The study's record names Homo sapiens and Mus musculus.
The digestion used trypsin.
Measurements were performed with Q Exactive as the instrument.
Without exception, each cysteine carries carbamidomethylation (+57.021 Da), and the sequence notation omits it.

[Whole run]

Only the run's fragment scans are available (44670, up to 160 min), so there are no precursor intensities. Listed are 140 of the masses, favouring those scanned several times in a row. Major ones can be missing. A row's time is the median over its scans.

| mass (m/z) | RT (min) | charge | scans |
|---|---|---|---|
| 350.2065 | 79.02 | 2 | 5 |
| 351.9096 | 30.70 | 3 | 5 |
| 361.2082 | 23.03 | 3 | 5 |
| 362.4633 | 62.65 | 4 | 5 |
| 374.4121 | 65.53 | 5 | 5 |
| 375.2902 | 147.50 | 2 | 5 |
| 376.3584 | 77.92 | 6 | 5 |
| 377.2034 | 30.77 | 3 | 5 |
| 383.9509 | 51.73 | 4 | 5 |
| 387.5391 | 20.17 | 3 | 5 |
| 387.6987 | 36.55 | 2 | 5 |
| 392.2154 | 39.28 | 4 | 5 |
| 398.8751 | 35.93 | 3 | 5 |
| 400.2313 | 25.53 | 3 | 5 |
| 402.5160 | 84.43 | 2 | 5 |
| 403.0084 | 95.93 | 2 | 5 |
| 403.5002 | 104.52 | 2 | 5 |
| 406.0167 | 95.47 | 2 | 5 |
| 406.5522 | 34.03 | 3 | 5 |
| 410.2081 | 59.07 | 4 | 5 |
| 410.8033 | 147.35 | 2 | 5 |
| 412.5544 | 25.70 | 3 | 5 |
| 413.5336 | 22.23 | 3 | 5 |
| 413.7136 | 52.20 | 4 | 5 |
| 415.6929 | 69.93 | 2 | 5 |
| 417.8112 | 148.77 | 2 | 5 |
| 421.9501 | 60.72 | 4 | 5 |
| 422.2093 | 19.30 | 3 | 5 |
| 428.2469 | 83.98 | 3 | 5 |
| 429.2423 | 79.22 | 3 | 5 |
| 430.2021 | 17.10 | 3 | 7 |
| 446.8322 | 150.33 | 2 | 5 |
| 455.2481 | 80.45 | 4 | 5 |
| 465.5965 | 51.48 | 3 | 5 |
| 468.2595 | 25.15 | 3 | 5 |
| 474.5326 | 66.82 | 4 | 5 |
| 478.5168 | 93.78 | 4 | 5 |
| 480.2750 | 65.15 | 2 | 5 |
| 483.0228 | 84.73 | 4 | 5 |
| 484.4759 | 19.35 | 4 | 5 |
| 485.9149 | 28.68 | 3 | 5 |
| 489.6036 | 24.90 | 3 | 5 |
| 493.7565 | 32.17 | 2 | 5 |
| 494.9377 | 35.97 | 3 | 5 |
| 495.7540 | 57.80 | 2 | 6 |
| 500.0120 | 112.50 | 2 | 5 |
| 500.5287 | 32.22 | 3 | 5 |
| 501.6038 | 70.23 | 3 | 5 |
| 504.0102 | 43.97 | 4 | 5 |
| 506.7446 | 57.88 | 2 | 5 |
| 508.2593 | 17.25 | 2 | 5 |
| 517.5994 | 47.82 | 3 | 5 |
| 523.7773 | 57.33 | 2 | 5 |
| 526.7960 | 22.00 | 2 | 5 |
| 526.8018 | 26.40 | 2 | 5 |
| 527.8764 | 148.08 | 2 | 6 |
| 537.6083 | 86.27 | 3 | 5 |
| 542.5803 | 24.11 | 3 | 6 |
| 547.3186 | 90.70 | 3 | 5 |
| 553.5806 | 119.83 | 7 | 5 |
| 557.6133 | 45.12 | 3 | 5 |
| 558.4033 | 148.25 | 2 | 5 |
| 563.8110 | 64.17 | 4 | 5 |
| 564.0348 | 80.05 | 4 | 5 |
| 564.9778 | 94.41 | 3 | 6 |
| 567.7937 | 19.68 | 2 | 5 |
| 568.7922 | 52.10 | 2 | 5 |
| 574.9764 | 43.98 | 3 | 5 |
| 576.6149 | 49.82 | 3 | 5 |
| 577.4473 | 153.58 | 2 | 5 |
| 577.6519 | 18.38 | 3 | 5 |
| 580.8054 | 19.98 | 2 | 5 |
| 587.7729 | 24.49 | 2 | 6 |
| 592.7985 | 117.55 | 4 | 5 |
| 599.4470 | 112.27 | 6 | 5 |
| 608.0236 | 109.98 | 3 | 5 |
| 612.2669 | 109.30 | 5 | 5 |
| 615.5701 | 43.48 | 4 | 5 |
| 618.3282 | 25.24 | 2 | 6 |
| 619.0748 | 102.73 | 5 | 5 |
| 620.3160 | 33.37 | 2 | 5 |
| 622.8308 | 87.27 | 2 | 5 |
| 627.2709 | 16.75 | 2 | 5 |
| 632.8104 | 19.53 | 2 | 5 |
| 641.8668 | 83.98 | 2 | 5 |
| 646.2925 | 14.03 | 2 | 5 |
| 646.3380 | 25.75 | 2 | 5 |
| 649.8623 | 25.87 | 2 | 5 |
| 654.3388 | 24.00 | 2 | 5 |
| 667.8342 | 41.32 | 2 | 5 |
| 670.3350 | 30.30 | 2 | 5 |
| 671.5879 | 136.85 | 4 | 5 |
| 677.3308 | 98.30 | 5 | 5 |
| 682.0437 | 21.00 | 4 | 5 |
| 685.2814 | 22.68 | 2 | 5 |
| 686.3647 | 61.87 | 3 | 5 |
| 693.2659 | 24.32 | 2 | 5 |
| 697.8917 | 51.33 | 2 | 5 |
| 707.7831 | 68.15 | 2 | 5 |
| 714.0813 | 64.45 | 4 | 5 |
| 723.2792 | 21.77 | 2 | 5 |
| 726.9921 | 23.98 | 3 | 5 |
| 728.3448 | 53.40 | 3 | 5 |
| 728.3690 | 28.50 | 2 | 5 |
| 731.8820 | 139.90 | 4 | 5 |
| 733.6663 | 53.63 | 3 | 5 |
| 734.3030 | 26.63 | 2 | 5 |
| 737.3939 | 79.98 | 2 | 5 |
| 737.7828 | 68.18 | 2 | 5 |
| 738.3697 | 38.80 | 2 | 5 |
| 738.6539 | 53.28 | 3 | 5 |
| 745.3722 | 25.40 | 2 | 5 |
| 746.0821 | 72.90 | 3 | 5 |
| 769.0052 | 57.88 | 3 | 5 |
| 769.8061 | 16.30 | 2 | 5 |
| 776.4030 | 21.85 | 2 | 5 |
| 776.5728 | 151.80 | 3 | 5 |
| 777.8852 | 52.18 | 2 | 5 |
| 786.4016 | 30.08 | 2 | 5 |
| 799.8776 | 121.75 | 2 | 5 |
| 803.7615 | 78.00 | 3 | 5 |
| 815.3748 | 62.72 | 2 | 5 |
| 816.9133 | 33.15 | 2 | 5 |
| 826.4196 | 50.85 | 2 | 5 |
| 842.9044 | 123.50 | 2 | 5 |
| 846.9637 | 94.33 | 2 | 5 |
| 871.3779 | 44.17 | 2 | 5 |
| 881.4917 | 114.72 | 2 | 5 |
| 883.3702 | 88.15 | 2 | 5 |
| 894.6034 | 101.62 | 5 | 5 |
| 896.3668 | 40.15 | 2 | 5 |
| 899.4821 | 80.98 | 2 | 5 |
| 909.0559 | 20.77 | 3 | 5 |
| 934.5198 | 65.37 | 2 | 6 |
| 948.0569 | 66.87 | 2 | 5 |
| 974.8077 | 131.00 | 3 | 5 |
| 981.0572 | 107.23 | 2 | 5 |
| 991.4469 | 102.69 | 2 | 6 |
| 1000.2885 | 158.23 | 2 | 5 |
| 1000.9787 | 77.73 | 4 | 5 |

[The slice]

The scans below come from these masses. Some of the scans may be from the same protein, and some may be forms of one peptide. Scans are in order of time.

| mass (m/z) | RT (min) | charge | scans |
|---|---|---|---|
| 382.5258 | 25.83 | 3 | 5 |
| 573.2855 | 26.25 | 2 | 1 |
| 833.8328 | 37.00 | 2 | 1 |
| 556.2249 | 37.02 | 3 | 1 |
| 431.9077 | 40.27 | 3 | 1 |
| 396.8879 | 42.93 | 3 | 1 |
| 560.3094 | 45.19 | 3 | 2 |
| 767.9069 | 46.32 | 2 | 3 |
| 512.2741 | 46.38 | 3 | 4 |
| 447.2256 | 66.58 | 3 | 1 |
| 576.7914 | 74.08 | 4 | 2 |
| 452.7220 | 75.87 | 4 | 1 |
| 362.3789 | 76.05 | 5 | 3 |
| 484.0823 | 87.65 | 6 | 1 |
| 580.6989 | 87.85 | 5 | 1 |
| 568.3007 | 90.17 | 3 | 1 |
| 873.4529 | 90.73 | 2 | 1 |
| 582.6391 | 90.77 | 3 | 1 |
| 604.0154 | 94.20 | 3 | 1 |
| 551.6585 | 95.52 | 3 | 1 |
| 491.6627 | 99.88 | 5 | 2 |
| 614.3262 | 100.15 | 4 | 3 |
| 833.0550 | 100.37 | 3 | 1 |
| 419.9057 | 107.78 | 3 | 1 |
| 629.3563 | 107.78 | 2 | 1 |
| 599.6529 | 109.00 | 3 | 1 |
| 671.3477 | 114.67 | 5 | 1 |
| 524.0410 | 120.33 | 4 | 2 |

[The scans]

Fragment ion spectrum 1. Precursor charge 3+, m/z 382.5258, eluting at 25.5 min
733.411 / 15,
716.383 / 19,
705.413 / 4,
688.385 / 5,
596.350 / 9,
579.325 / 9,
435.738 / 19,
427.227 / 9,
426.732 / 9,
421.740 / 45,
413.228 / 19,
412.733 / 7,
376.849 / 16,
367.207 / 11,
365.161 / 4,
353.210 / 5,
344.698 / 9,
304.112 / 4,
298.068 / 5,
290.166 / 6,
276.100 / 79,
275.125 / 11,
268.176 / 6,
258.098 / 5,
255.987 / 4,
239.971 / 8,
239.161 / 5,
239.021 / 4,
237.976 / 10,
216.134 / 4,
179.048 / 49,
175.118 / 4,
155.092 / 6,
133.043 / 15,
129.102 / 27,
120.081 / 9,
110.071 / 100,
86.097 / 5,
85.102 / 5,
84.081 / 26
Fragment matches:
  179.05 y1+ +C
  276.10 y2+ +P
  596.35 b5+
  733.41 b6+ +H
  367.21 b6++
  435.74 b7++ +H
  268.18 b2-NH3+
  579.33 b5-NH3+
  290.17 b5-NH3++
  716.38 b6-NH3+
  426.73 b7-H2O++
  427.23 b7-NH3++
  705.41 a6+
  376.85 prec-NH3+++
  275.13 int(HH)
  84.08 imm. K-NH3
  110.07 imm. H
  133.04 imm. C(cam)
Match: KRVPDHHPC (almost certain, 99%)
From: T-complex protein 1 subunit beta (CCT2, P78371)

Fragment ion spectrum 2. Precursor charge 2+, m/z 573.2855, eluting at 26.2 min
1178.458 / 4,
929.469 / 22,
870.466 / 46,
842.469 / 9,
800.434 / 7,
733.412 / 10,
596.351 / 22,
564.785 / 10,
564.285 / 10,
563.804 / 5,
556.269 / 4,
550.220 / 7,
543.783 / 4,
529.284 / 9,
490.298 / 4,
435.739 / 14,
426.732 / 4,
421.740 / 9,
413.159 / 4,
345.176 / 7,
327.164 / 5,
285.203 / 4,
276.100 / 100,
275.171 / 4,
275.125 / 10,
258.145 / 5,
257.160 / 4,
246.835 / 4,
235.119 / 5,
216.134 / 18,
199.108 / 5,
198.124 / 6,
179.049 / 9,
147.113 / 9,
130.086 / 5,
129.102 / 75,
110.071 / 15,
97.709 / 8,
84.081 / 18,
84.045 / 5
The same neutral mass as scan 1, at another charge. Shared peaks include scan 1's b5+, b6+, b7++, y1+ and y2+.
Fragment matches:
  179.05 y1+ +C
  276.10 y2+ +P
  413.16 y3+ +H
  550.22 y4+ +H
  285.20 b2+ +KR
  596.35 b5+ +VPD
  733.41 b6+ +H
  870.47 b7+ +H
  435.74 b7++
  426.73 b7-H2O++
  842.47 a7+
  564.29 prec-H2O++
  235.12 int(HP)
  275.13 int(HH)
  84.08 imm. K-NH3
  110.07 imm. H
  564.79 prec-H2O++ M+1
Match: KRVPDHHPC (almost certain, 99%)
From: T-complex protein 1 subunit beta (CCT2, P78371)

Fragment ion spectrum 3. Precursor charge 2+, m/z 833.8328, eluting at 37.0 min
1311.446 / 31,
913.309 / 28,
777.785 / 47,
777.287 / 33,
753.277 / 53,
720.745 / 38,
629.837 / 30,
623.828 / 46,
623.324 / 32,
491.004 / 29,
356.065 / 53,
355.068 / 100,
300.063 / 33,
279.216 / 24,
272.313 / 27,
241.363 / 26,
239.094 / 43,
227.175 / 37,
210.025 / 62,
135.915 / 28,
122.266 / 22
Fragment matches:
  753.28 y7+
  913.31 y8+ +C
  1311.45 y11+ +CTH
  720.75 y12++ +E
  777.29 y13++ +I
  227.18 b2+ +II
  777.79 y13++ M+1
Match: IIECTHCGCRGCSG (highly likely, 90%)
From: Protein BUD31 homolog (BUD31, P41223)

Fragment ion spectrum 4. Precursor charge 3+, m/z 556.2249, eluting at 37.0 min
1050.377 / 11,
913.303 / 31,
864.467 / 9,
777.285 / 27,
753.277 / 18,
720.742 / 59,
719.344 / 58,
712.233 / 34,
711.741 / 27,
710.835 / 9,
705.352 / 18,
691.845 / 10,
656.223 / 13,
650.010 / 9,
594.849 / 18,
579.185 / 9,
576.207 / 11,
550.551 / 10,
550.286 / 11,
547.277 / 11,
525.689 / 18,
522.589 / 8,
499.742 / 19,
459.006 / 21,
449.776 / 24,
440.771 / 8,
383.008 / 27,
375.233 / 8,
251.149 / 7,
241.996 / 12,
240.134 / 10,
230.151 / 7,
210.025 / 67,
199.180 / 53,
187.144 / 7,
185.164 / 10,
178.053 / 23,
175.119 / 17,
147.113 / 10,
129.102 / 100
Same neutral mass as scan 3, at another charge and at about the same time. The peaks in common include scan 3's y7+, y8+, y12++ and y13++.
Fragment matches:
  753.28 y7+
  913.30 y8+ +C
  1050.38 y9+ +H
  525.69 y9++
  576.21 y10++ +T
  656.22 y11++ +C
  720.74 y12++ +E
  777.29 y13++ +I
  711.74 y12-H2O++
  712.23 y12-NH3++
  199.18 a2+
  550.55 prec-NH3+++
Match: IIECTHCGCRGCSG (almost certain, 99%)
From: Protein BUD31 homolog (BUD31, P41223)

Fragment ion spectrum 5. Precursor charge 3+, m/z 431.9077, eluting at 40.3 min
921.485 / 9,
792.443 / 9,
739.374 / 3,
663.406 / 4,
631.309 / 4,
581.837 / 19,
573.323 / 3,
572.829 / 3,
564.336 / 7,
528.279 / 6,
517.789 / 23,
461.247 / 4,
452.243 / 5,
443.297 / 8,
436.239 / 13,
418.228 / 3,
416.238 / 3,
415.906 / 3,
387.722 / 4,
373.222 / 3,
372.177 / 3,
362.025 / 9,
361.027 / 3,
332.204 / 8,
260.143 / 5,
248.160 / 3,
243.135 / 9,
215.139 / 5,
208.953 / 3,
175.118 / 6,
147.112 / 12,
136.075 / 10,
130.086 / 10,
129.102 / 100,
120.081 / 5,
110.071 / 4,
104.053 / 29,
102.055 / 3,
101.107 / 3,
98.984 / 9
Fragment matches:
  147.11 y1+ +K
  248.16 y2+ +T
  436.24 y4+ +ST
  564.34 y5+ +K
  663.41 y6+ +V
  332.20 y6++
  792.44 y7+ +E
  921.49 y8+ +E
  461.25 y8++
  517.79 y9++ +I
  581.84 y10++ +K
  260.14 b2+ +MK
  373.22 b3+ +I
  631.31 b5+ +EE
  129.10 y1-H2O+
  130.09 y1-NH3+
  418.23 y4-H2O+
  387.72 y7-H2O++
  452.24 y8-H2O++
  572.83 y10-H2O++
  573.32 y10-NH3++
  215.14 int(IE-CO)
  243.14 int(IE)
  372.18 int(IEE)
  101.11 imm. K
  102.06 imm. E
  104.05 imm. M
Match: MKIEEVKSTTK (almost certain, 99%)
From: RuvB-like 1 (RUVBL1, Q9Y265)

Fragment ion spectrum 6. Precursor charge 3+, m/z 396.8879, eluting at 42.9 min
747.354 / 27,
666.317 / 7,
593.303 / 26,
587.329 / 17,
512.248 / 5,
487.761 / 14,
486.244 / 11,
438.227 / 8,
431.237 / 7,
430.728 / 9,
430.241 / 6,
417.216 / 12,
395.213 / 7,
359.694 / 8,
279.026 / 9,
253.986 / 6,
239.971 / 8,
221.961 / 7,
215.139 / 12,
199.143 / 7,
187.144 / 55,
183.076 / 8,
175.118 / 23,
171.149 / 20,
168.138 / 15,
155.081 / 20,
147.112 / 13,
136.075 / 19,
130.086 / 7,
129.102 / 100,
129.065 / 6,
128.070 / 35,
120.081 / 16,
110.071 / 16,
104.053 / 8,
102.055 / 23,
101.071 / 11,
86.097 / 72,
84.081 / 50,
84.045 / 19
Fragment matches:
  175.12 y1+ +R
  417.22 y3+ +NQ
  587.33 y5+ +AV
  747.35 y6+ +C
  438.23 y7++ +K
  487.76 y8++ +V
  215.14 b2+ +TI
  187.14 a2+
  84.05 imm. Q-NH3
  84.08 imm. K-NH3
  86.10 imm. L/I
  101.07 imm. Q
Match: TIVKCAVNQR (almost certain, 99%)
From: Splicing factor 3B subunit 3 (SF3B3, Q15393)

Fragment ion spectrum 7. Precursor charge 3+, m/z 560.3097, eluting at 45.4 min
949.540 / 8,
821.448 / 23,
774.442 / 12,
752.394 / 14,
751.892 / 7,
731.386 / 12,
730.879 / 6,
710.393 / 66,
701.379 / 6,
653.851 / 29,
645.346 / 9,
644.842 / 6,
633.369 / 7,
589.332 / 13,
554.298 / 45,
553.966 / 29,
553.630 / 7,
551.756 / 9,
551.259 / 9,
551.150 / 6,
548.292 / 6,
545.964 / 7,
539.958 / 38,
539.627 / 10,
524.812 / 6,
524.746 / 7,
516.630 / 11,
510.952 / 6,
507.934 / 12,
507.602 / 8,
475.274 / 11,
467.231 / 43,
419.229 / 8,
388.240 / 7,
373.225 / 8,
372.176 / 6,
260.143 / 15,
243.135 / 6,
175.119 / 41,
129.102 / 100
Relative to scan 5, this peptide measures about 385.21 Da heavier. The peaks in common include scan 5's b2+ and b3+. Shifted by that mass, divided by the ion's charge: scan 5's y2+ to 633.37 (y5+ here), y4+ to 821.45 (y7+ here), y5+ to 949.54 (y8+ here), y6++ to 524.81 (y9++ here), y8++ to 653.85 (y11++ here).
Fragment matches:
  175.12 y1+ +R
  633.37 y5+
  821.45 y7+ +ST
  949.54 y8+ +K
  475.27 y8++
  524.81 y9++ +V
  589.33 y10++ +E
  653.85 y11++ +E
  710.39 y12++ +I
  774.44 y13++ +K
  516.63 y13+++
  260.14 b2+ +MK
  373.23 b3+ +I
  644.84 y11-H2O++
  243.14 int(IE)
  372.18 int(IEE)
  645.35 y11-H2O++ M+1
Match: MKIEEVKSTTKTQR (almost certain, 99%)
From: RuvB-like 1 (RUVBL1, Q9Y265)

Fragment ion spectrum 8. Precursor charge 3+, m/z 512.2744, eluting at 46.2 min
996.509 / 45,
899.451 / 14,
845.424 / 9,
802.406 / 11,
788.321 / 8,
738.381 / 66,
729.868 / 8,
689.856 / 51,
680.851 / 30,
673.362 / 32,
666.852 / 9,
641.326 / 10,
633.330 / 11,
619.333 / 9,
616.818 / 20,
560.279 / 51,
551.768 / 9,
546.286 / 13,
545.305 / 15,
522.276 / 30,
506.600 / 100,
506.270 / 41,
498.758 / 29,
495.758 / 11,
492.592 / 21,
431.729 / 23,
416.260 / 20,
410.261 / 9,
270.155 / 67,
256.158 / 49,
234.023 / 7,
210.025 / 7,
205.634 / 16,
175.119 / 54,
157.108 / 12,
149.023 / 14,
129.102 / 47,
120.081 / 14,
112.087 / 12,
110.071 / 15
Fragment matches:
  175.12 y1+ +R
  416.26 y3+ +LQ
  545.31 y4+ +E
  673.36 y5+ +Q
  802.41 y6+ +E
  899.45 y7+ +P
  996.51 y8+ +P
  498.76 y8++
  641.33 y10++ +RE
  689.86 y11++ +P
  410.26 b3+ +RPR
  205.63 b3++
  270.16 b4++ +E
  431.73 b7++ +PPE
  495.76 b8++ +Q
  560.28 b9++ +E
  616.82 b10++ +L
  680.85 b11++ +Q
  157.11 y1-H2O+
  522.28 b4-NH3+
  619.33 b5-NH3+
  845.42 b7-NH3+
  551.77 b9-NH3++
  506.27 prec-H2O+++
  506.60 prec-NH3+++
  112.09 imm. R-NH3
Match: RPREPPEQELQR (almost certain, 99%)
From: Retinitis pigmentosa 9 protein (RP9, Q8TA86)

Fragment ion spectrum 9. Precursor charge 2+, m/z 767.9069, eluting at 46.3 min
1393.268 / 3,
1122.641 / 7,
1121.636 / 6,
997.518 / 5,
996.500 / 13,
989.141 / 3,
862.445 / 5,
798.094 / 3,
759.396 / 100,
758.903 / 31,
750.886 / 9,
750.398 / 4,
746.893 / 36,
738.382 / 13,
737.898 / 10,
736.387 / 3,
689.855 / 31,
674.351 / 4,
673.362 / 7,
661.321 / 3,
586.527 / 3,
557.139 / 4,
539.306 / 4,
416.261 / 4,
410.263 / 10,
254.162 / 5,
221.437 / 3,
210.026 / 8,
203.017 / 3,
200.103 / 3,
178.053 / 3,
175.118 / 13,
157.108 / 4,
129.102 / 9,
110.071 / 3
The same neutral mass as scan 8, in a different charge state and at about the same time. Recurring here: that scan's b3+, y1+, y3+, y5+, y8+ and y11++.
Fragment matches:
  175.12 y1+ +R
  416.26 y3+ +LQ
  673.36 y5+ +QE
  996.50 y8+ +PPE
  689.86 y11++ +PRE
  254.16 b2+ +RP
  410.26 b3+ +R
  539.31 b4+ +E
  862.45 b7+ +PPE
  157.11 y1-H2O+
  758.90 prec-H2O++
  759.40 prec-NH3++
Match: RPREPPEQELQR (almost certain, 99%)
From: Retinitis pigmentosa 9 protein (RP9, Q8TA86)

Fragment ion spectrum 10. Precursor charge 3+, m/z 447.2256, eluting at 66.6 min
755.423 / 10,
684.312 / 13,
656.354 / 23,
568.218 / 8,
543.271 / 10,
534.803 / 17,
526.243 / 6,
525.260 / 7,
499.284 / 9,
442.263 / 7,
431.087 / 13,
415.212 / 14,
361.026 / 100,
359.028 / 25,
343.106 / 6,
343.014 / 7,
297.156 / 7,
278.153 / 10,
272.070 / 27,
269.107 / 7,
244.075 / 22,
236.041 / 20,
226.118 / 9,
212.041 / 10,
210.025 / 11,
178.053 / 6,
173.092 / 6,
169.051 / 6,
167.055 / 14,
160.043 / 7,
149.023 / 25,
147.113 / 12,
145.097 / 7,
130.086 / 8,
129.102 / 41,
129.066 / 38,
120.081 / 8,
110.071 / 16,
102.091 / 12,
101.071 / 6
Fragment matches:
  147.11 y1+ +K
  278.15 y2+ +M
  415.21 y3+ +H
  543.27 y4+ +Q
  656.35 y5+ +L
  755.42 y6+ +V
  442.26 y7++ +K
  499.28 y8++ +N
  534.80 y9++ +A
  272.07 b2+ +[-17.0265]-QC
  343.11 b3+ +A
  684.31 b6+ +NKV
  129.10 y1-H2O+
  130.09 y1-NH3+
  525.26 y4-H2O+
  526.24 y4-NH3+
  568.22 b5-NH3+
  244.08 a2+
  101.07 imm. Q
  110.07 imm. H
Match: [-17.0265]-QCANKVLQHMK (almost certain, 99%)
From: Leucine-rich repeat-containing protein 59 (LRRC59, Q96AG4)

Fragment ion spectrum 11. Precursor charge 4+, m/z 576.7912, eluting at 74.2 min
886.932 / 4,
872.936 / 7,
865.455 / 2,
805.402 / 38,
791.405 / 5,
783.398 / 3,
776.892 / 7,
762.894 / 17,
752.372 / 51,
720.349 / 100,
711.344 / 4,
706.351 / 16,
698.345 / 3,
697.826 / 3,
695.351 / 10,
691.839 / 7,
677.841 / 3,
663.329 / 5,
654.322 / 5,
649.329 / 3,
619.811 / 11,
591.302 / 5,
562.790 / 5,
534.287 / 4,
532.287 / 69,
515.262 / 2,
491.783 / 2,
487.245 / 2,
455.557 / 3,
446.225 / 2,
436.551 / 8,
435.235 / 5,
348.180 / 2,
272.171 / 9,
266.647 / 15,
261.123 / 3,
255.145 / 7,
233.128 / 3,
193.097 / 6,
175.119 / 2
Fragment matches: none
Match: unassigned

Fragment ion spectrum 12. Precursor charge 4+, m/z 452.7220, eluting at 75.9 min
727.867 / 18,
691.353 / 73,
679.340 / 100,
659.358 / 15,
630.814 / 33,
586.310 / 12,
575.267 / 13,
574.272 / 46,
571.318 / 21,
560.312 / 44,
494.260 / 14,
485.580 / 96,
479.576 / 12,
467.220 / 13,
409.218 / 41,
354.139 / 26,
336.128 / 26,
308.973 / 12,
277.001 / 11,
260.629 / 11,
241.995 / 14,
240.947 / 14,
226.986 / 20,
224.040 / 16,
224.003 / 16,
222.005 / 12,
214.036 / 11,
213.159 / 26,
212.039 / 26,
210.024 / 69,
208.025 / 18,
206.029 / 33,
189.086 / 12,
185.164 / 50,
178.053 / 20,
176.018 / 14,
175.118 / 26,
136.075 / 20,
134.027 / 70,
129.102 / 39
Fragment matches:
  175.12 y1+ +R
  409.22 y3+ +SF
  659.36 y5+ +HL
  494.26 y8++ +GRD
  574.27 y9++ +C
  630.81 y10++ +L
  679.34 y11++ +P
  727.87 y12++ +P
  485.58 y12+++
  354.14 b3+ +SEH
  467.22 b12+++
  336.13 b3-H2O+
  189.09 a2+
Match: SEHPPLCGRDHLSFR (almost certain, 99%)
From: Splicing factor 3B subunit 3 (SF3B3, Q15393)

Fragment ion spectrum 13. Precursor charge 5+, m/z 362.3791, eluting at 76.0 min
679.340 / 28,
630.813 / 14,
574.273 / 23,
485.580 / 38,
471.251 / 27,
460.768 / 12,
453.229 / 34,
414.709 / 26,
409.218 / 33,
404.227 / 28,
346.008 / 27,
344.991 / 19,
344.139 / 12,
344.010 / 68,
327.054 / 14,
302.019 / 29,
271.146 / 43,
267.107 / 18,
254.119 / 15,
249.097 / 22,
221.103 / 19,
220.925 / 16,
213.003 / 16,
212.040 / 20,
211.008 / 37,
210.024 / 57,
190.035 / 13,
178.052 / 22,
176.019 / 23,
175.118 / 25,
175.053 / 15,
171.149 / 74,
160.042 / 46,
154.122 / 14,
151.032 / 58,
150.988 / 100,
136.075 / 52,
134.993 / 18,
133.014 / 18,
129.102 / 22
The same neutral mass as scan 12, in a different charge state and at about the same time. The peaks in common include scan 12's y1+, y3+, y9++, y10++, y11++ and y12+++.
Fragment matches:
  175.12 y1+ +R
  409.22 y3+ +SF
  574.27 y9++
  630.81 y10++ +L
  679.34 y11++ +P
  453.23 y11+++
  485.58 y12+++ +P
Match: SEHPPLCGRDHLSFR (highly likely, 90%)
From: Splicing factor 3B subunit 3 (SF3B3, Q15393)

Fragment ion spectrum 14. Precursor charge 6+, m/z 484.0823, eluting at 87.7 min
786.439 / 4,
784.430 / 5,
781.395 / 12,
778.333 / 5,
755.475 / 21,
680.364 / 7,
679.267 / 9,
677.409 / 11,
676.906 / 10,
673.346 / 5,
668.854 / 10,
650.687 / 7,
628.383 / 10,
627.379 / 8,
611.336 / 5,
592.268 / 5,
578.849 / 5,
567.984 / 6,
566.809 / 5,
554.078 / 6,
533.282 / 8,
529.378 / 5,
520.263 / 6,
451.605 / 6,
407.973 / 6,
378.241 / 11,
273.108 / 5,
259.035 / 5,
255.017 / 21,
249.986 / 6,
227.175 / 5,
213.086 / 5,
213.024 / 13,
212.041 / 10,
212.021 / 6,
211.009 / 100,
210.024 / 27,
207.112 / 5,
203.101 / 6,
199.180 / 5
Fragment matches:
  529.38 y4+
  755.48 y6+ +PE
  378.24 y6++
  578.85 y9++ +SWK
  628.38 y10++ +V
  676.91 y11++ +P
  451.61 y11+++
  650.69 y16+++
  778.33 b6+
  677.41 y11++ M+1
Match: VYREDDTATEETHPVSWKPEIIKR (highly likely, 90%)
From: Pleiotropic regulator 1 (PLRG1, O43660)

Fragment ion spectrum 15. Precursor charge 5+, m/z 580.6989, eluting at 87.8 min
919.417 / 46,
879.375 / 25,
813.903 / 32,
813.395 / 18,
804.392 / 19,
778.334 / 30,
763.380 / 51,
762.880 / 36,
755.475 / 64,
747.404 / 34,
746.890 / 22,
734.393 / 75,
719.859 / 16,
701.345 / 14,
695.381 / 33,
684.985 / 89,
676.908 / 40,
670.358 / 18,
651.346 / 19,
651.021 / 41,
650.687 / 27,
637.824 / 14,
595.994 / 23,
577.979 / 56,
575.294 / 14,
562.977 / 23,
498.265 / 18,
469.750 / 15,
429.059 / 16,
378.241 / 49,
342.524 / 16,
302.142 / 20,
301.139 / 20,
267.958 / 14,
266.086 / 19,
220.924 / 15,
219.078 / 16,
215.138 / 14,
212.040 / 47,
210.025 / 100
Same neutral mass as scan 14, at another charge and at about the same time. Recurring here: scan 14's b6+, y6+, y6++, y11++ and y16+++.
Fragment matches:
  755.48 y6+
  378.24 y6++
  676.91 y11++
  650.69 y16+++
  778.33 b6+
  879.38 b7+ +T
  651.02 y16+++ M+1
Match: VYREDDTATEETHPVSWKPEIIKR (about even, 60%)
From: Pleiotropic regulator 1 (PLRG1, O43660), if the peptide is right

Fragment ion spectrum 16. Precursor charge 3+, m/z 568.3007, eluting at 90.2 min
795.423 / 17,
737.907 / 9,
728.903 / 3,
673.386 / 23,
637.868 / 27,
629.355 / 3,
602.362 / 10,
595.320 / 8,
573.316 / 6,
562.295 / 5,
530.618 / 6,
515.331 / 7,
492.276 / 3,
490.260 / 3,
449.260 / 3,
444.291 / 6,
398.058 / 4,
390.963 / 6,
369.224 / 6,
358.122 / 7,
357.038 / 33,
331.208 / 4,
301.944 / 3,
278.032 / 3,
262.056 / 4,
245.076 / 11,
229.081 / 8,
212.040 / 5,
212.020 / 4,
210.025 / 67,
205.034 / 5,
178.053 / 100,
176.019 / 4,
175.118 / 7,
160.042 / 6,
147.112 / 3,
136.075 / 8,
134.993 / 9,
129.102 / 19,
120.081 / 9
Fragment matches:
  175.12 y1+ +R
  331.21 y3+ +VG
  444.29 y4+ +L
  515.33 y5+ +A
  602.36 y6+ +S
  637.87 y12++
  673.39 y13++ +A
  449.26 y13+++
  737.91 y14++ +E
  492.28 y14+++
  795.42 y15++ +D
  530.62 y15+++
  229.08 b2+ +[+42.0106]-AD
  358.12 b3+ +E
  629.36 y12-NH3++
  728.90 y14-H2O++
  562.30 prec-H2O+++
  120.08 imm. F
Match: [+42.0106]-ADEAPRKGSFSALVGR (almost certain, 99%)
From: Cullin-4A (CUL4A, Q13619)

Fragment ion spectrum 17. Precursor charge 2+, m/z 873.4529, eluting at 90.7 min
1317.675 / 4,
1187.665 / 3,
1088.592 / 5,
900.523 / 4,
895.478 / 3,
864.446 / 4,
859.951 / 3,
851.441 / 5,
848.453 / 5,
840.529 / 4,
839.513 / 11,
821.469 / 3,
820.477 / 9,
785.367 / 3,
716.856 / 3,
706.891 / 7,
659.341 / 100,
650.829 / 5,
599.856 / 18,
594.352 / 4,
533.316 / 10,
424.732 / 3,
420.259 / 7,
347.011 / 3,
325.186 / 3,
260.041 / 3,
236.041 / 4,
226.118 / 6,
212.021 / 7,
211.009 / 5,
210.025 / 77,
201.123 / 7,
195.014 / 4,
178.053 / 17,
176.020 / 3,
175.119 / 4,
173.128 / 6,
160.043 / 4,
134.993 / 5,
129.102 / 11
Fragment matches:
  175.12 y1+ +R
  533.32 y4+ +TRT
  848.45 y7+ +LSD
  1317.68 y12+
  659.34 y12++
  716.86 y13++ +D
  201.12 b2+ +TV
  650.83 y12-NH3++
  173.13 a2+
  864.45 prec-H2O++
Match: TVLDPVTGDLSDTRTR (highly likely, 90%)
From: Splicing factor 3B subunit 3 (SF3B3, Q15393)

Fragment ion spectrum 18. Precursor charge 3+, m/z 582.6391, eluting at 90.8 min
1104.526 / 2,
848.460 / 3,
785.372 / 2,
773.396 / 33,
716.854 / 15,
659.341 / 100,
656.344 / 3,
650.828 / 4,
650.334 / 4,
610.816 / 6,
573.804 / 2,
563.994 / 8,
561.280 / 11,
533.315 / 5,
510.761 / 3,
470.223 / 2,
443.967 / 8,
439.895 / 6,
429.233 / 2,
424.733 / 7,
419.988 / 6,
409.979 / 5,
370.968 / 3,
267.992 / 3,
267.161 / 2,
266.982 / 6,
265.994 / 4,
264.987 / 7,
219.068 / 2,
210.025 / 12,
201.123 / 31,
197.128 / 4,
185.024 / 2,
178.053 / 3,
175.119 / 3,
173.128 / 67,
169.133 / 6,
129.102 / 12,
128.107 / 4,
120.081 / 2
The same neutral mass as scan 17, in a different charge state and at about the same time. Shared peaks include scan 17's b2+, y1+, y4+, y7+, y12++ and y13++.
Fragment matches:
  175.12 y1+ +R
  533.32 y4+ +TRT
  267.16 y4++
  848.46 y7+ +LSD
  424.73 y7++
  510.76 y9++ +GD
  561.28 y10++ +T
  610.82 y11++ +V
  659.34 y12++ +P
  716.85 y13++ +D
  773.40 y14++ +L
  201.12 b2+ +TV
  429.23 b4+ +LD
  1104.53 y10-NH3+
  650.33 y12-H2O++
  650.83 y12-NH3++
  173.13 a2+
  169.13 int(PV-CO)
  197.13 int(PV)
  470.22 int(PVTGD)
Match: TVLDPVTGDLSDTRTR (almost certain, 99%)
From: Splicing factor 3B subunit 3 (SF3B3, Q15393)

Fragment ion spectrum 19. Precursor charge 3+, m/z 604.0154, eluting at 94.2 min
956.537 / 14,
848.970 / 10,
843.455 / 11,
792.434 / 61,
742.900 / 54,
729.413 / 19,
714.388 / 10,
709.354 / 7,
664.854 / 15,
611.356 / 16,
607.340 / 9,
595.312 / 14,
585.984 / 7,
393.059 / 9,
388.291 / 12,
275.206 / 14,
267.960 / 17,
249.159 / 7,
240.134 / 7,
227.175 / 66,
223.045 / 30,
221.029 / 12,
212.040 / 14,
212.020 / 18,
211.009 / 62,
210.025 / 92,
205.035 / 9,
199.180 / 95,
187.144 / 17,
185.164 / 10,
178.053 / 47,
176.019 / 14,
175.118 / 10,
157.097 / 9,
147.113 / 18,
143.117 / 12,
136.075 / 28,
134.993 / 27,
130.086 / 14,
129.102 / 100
Fragment matches:
  147.11 y1+ +K
  275.21 y2+ +K
  388.29 y3+ +I
  729.41 y6+ +PED
  843.46 y7+ +N
  956.54 y8+ +L
  607.34 y10++ +EK
  664.85 y11++ +D
  714.39 y12++ +V
  742.90 y13++ +G
  792.43 y14++ +V
  848.97 y15++ +L
  227.18 b2+ +LL
  129.10 y1-H2O+
  130.09 y1-NH3+
  199.18 a2+
  157.10 int(VG)
Match: LLVGVDEKLNPEDIKK (almost certain, 99%)
From: ATP-citrate synthase (ACLY, P53396)

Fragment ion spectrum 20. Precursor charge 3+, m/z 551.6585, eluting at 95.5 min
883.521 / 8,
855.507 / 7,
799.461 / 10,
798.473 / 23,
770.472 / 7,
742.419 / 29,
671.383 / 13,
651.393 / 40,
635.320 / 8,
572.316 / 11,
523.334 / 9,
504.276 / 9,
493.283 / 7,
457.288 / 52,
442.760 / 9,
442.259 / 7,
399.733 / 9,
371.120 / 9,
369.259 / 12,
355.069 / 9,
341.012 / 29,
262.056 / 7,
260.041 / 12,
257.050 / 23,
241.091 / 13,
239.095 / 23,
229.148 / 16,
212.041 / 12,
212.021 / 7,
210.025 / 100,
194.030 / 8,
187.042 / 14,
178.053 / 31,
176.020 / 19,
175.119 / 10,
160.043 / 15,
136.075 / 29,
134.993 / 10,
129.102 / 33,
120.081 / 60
Fragment matches:
  175.12 y1+ +R
  457.29 y4+ +PKG
  229.15 y4++
  572.32 y5+ +D
  671.38 y6+ +V
  742.42 y7+ +A
  855.51 y8+ +L
  369.26 b3+ +RIV
  523.33 b5+ +PG
  651.39 b6+ +Q
  399.73 b7++ +F
  120.08 imm. F
Match: RIVPGQFLAVDPKGR (almost certain, 99%)
From: Splicing factor 3B subunit 3 (SF3B3, Q15393)

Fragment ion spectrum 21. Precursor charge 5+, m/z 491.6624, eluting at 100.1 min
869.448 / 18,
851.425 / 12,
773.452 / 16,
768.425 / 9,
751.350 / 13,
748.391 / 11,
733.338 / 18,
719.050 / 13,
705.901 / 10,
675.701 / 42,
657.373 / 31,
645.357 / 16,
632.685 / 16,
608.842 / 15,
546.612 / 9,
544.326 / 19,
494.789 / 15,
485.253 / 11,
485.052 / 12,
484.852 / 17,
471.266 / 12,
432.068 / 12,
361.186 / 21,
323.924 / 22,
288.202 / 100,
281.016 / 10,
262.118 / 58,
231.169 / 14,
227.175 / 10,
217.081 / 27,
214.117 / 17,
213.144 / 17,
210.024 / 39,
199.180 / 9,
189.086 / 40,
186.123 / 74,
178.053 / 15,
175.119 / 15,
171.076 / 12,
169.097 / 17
Fragment matches:
  175.12 y1+ +R
  288.20 y2+ +I
  645.36 y5+ +LED
  773.45 y6+ +K
  494.79 y8++ +SK
  544.33 y9++ +V
  608.84 y10++ +E
  657.37 y11++ +P
  705.90 y12++ +P
  632.69 y16+++
  675.70 y17+++ +E
  214.12 b2+ +NV
  186.12 a2+
  189.09 int(SE-CO)
  217.08 int(SE)
Match: NVSEELDRTPPEVSKKLEDIR (almost certain, 99%)
From: Splicing factor 3B subunit 3 (SF3B3, Q15393)

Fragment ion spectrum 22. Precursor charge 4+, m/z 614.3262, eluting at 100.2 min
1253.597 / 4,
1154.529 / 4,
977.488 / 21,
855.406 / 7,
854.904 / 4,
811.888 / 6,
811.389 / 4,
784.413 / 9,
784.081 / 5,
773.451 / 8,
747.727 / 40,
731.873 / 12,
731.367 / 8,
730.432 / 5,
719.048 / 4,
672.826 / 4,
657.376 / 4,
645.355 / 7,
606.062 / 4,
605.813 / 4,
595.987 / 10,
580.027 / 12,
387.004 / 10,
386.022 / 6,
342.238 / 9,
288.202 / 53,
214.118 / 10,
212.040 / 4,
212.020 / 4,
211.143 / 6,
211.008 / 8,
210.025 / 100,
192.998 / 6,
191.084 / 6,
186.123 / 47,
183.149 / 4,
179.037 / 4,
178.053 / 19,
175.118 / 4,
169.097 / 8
The same neutral mass as scan 21, in a different charge state and at about the same time. Recurring here: that scan's b2+, y1+, y2+, y5+, y6+ and y11++.
Fragment matches:
  175.12 y1+ +R
  288.20 y2+ +I
  645.36 y5+ +LED
  773.45 y6+ +K
  657.38 y11++
  747.73 y19+++
  214.12 b2+ +NV
  186.12 a2+
Match: NVSEELDRTPPEVSKKLEDIR (highly likely, 90%)
From: Splicing factor 3B subunit 3 (SF3B3, Q15393)

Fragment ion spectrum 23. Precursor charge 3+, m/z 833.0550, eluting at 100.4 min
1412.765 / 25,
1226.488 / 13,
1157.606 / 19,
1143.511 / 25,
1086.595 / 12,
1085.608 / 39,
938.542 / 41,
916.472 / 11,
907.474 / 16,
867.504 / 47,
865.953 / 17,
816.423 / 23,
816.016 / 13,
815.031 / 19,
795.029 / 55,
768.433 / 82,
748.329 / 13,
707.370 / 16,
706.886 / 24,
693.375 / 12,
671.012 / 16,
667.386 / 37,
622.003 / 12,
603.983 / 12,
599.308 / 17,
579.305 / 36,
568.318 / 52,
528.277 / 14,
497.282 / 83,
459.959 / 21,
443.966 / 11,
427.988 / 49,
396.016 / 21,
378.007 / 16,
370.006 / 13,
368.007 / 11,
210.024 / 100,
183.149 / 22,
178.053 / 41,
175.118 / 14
Fragment matches:
  175.12 y1+ +R
  1157.61 y10+
  579.31 y10++
  183.15 a2+
Match: LPPN[+0.9840]TNDEVDEDPTGNKALWDR (less likely, 20%); alternatively LPPNTN[+0.9840]DEVDEDPTGNKALWDR (less likely, 15%); alternatively LPPNTNDEVDEDPTGNKALWDR with an M+1 precursor (less likely, 10%)
From: Splicing factor 3B subunit 3 (SF3B3, Q15393), if the peptide is right

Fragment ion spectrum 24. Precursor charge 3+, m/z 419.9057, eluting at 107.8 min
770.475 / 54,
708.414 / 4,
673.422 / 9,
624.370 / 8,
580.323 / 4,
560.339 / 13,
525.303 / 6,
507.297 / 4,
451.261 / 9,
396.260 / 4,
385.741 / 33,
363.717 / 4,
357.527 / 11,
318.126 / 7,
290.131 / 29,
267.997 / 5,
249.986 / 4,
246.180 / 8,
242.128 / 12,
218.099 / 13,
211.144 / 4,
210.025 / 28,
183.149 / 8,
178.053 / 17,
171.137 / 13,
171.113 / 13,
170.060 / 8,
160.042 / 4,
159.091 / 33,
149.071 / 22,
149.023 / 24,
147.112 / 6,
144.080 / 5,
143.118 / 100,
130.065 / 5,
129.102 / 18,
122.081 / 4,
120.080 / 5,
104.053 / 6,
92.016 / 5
Fragment matches:
  147.11 y1+ +K
  246.18 y2+ +V
  560.34 y5+ +GKE
  673.42 y6+ +L
  770.48 y7+ +P
  385.74 y7++
  451.26 y8++ +M
  171.11 b2+ +GL
  129.10 y1-H2O+
  143.12 a2+
  183.15 int(PL-CO)
  211.14 int(PL)
  290.13 int(WM-CO)
  318.13 int(WM)
  396.26 int(PLGK)
  525.30 int(PLGKE)
  624.37 int(PLGKEV)
  104.05 imm. M
  159.09 imm. W
Match: GLWMPLGKEVK (almost certain, 99%)
From: Retinitis pigmentosa 9 protein (RP9, Q8TA86)

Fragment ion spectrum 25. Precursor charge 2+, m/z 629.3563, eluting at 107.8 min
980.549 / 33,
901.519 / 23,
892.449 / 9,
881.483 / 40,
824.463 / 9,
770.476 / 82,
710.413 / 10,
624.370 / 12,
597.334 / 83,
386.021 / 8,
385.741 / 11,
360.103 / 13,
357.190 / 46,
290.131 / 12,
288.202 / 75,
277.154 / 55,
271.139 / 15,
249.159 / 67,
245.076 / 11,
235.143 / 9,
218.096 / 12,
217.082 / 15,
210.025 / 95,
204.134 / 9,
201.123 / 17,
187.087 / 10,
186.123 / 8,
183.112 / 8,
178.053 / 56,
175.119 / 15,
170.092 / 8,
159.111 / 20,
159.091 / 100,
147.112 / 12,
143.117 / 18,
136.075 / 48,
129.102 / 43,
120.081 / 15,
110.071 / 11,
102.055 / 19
Fragment matches:
  175.12 y1+ +R
  288.20 y2+ +I
  597.33 y5+ +PPD
  710.41 y6+ +L
  824.46 y7+ +N
  881.48 y8+ +G
  980.55 y9+ +V
  277.15 b2+ +IY
  249.16 a2+
  271.14 int(VGN)
  136.08 imm. Y
Match: IYVGNLPPDIR with an M+1 precursor (highly likely, 90%)
From: Serine/arginine-rich splicing factor 1 (SRSF1, Q07955)

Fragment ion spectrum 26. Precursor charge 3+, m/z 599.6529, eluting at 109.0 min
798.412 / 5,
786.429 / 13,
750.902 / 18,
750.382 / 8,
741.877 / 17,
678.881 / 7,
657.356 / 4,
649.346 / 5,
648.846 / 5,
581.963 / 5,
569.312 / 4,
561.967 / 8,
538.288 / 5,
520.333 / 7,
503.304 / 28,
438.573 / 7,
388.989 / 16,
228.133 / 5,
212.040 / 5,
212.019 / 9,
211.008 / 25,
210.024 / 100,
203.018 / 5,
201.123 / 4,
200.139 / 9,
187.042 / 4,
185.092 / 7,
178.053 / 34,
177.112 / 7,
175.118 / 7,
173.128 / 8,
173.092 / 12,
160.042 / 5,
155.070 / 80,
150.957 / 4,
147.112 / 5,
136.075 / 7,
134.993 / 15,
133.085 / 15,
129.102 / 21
Fragment matches:
  175.12 y1+ +R
  657.36 y10++
  750.38 y12++ +GE
  538.29 y13+++ +L
  561.97 y14+++ +A
  185.09 b2+ +[+42.0106]-AA
  648.85 y10-NH3++
  741.88 y12-NH3++
  798.41 y13-NH3++
  649.35 y10-NH3++ M+1
Match: [+42.0106]-AALGEPVRLERDICR (highly likely, 90%)
From: Protein lin-7 homolog C (LIN7C, Q9NUP9)

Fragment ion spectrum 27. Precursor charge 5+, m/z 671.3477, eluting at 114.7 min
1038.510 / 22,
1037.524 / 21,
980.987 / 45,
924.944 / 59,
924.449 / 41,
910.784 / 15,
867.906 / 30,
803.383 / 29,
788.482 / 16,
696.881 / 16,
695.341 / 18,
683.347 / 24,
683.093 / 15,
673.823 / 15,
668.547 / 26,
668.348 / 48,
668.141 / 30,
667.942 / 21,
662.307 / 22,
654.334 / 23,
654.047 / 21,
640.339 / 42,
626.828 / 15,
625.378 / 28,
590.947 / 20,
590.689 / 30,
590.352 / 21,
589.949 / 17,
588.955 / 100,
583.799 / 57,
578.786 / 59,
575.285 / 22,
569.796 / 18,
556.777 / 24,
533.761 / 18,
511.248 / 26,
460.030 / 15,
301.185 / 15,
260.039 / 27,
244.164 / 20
Fragment matches:
  569.80 y10++
  626.83 y11++ +N
  695.34 y12++ +H
  803.38 y14++ +TD
  867.91 y15++ +E
  924.45 y16++ +I
  980.99 y17++ +I
  654.33 y17+++
  1037.52 y18++ +I
  625.38 b5+
  583.80 b10++
  640.34 b11++ +L
  696.88 b12++ +I
  575.29 b10-NH3++
  667.94 prec-NH3^5
  301.19 int(ATK)
  668.14 prec-NH3^5 M+1
  924.94 y16++ M+1
Match: KFVIHPESNNLIIIETDHNAYTEATKAQR (highly likely, 90%)
From: Splicing factor 3B subunit 3 (SF3B3, Q15393)

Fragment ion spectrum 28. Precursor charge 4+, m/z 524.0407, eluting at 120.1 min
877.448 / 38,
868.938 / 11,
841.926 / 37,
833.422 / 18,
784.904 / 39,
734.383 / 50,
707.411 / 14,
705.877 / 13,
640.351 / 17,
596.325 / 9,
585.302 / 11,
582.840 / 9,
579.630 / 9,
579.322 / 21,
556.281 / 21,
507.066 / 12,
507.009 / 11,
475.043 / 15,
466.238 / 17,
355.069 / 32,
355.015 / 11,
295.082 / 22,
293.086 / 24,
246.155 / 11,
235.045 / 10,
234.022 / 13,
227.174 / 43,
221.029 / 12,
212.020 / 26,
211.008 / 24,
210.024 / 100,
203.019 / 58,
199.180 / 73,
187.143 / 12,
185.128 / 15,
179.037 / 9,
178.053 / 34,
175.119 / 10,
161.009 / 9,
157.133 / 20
Fragment matches:
  175.12 y1+ +R
  466.24 y4+ +FGS
  579.32 y5+ +I
  707.41 y6+ +K
  582.84 y10++
  640.35 y11++ +D
  705.88 y12++ +M
  734.38 y13++ +G
  784.90 y14++ +T
  841.93 y15++ +N
  877.45 y16++ +A
  585.30 y16+++
  227.17 b2+ +IL
  833.42 y15-NH3++
  868.94 y16-NH3++
  199.18 a2+
  157.13 int(IA-CO)
  185.13 int(IA)
Match: ILIANTGMDTDKIKIFGSR (almost certain, 99%)
From: T-complex protein 1 subunit beta (CCT2, P78371)

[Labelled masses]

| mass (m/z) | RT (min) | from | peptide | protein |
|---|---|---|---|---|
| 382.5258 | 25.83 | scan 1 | KRVPDHHPC | CCT2 |
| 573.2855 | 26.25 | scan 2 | KRVPDHHPC | CCT2 |
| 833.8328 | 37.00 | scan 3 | IIECTHCGCRGCSG | BUD31 |
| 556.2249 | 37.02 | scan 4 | IIECTHCGCRGCSG | BUD31 |
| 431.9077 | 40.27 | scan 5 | MKIEEVKSTTK | RUVBL1 |
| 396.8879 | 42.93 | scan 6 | TIVKCAVNQR | SF3B3 |
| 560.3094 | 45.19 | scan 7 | MKIEEVKSTTKTQR | RUVBL1 |
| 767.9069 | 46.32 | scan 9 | RPREPPEQELQR | RP9 |
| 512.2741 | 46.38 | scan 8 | RPREPPEQELQR | RP9 |
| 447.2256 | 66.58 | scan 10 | [-17.0265]-QCANKVLQHMK | LRRC59 |
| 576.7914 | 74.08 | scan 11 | unknown | - |
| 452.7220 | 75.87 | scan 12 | SEHPPLCGRDHLSFR | SF3B3 |
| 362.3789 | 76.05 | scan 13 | SEHPPLCGRDHLSFR | SF3B3 |
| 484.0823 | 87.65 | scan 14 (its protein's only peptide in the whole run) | VYREDDTATEETHPVSWKPEIIKR | PLRG1 (rests on one peptide) |
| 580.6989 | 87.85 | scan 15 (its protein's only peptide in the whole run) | VYREDDTATEETHPVSWKPEIIKR (uncertain) | PLRG1, if the peptide is right (rests on one peptide) |
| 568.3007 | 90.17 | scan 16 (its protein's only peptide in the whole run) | [+42.0106]-ADEAPRKGSFSALVGR | CUL4A (rests on one peptide) |
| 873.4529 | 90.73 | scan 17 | TVLDPVTGDLSDTRTR | SF3B3 |
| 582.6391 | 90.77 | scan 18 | TVLDPVTGDLSDTRTR | SF3B3 |
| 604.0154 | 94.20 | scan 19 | LLVGVDEKLNPEDIKK | ACLY |
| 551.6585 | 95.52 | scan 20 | RIVPGQFLAVDPKGR | SF3B3 |
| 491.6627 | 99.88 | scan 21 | NVSEELDRTPPEVSKKLEDIR | SF3B3 |
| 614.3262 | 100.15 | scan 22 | NVSEELDRTPPEVSKKLEDIR | SF3B3 |
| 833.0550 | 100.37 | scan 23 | LPPN[+0.9840]TNDEVDEDPTGNKALWDR (only a guess) | SF3B3, if the peptide is right |
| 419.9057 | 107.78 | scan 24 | GLWMPLGKEVK | RP9 |
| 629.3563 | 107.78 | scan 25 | IYVGNLPPDIR with an M+1 precursor | SRSF1 |
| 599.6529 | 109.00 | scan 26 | [+42.0106]-AALGEPVRLERDICR | LIN7C |
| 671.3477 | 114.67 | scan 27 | KFVIHPESNNLIIIETDHNAYTEATKAQR | SF3B3 |
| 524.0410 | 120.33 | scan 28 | ILIANTGMDTDKIKIFGSR | CCT2 |

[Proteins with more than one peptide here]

- Scans 1, 2 and 28: 2 peptides of T-complex protein 1 subunit beta (CCT2, P78371). These scans cover residues 237-255 and 527-535 of its 535 residues.
- Scans 5 and 7: 2 peptides of RuvB-like 1 (RUVBL1, Q9Y265). These scans cover residues 1-14 of its 456 residues.
- Scans 6, 12, 13, 17, 18, 20, 21, 22 and 27: 6 peptides of Splicing factor 3B subunit 3 (SF3B3, Q15393). These scans cover residues 114-128, 543-552, 677-692, 787-815, 1150-1164 and 1192-1212 of its 1217 residues. Scan 23 may belong here too.
- Scans 8, 9 and 24: 2 peptides of Retinitis pigmentosa 9 protein (RP9, Q8TA86). These scans cover residues 17-28 and 91-101 of its 221 residues.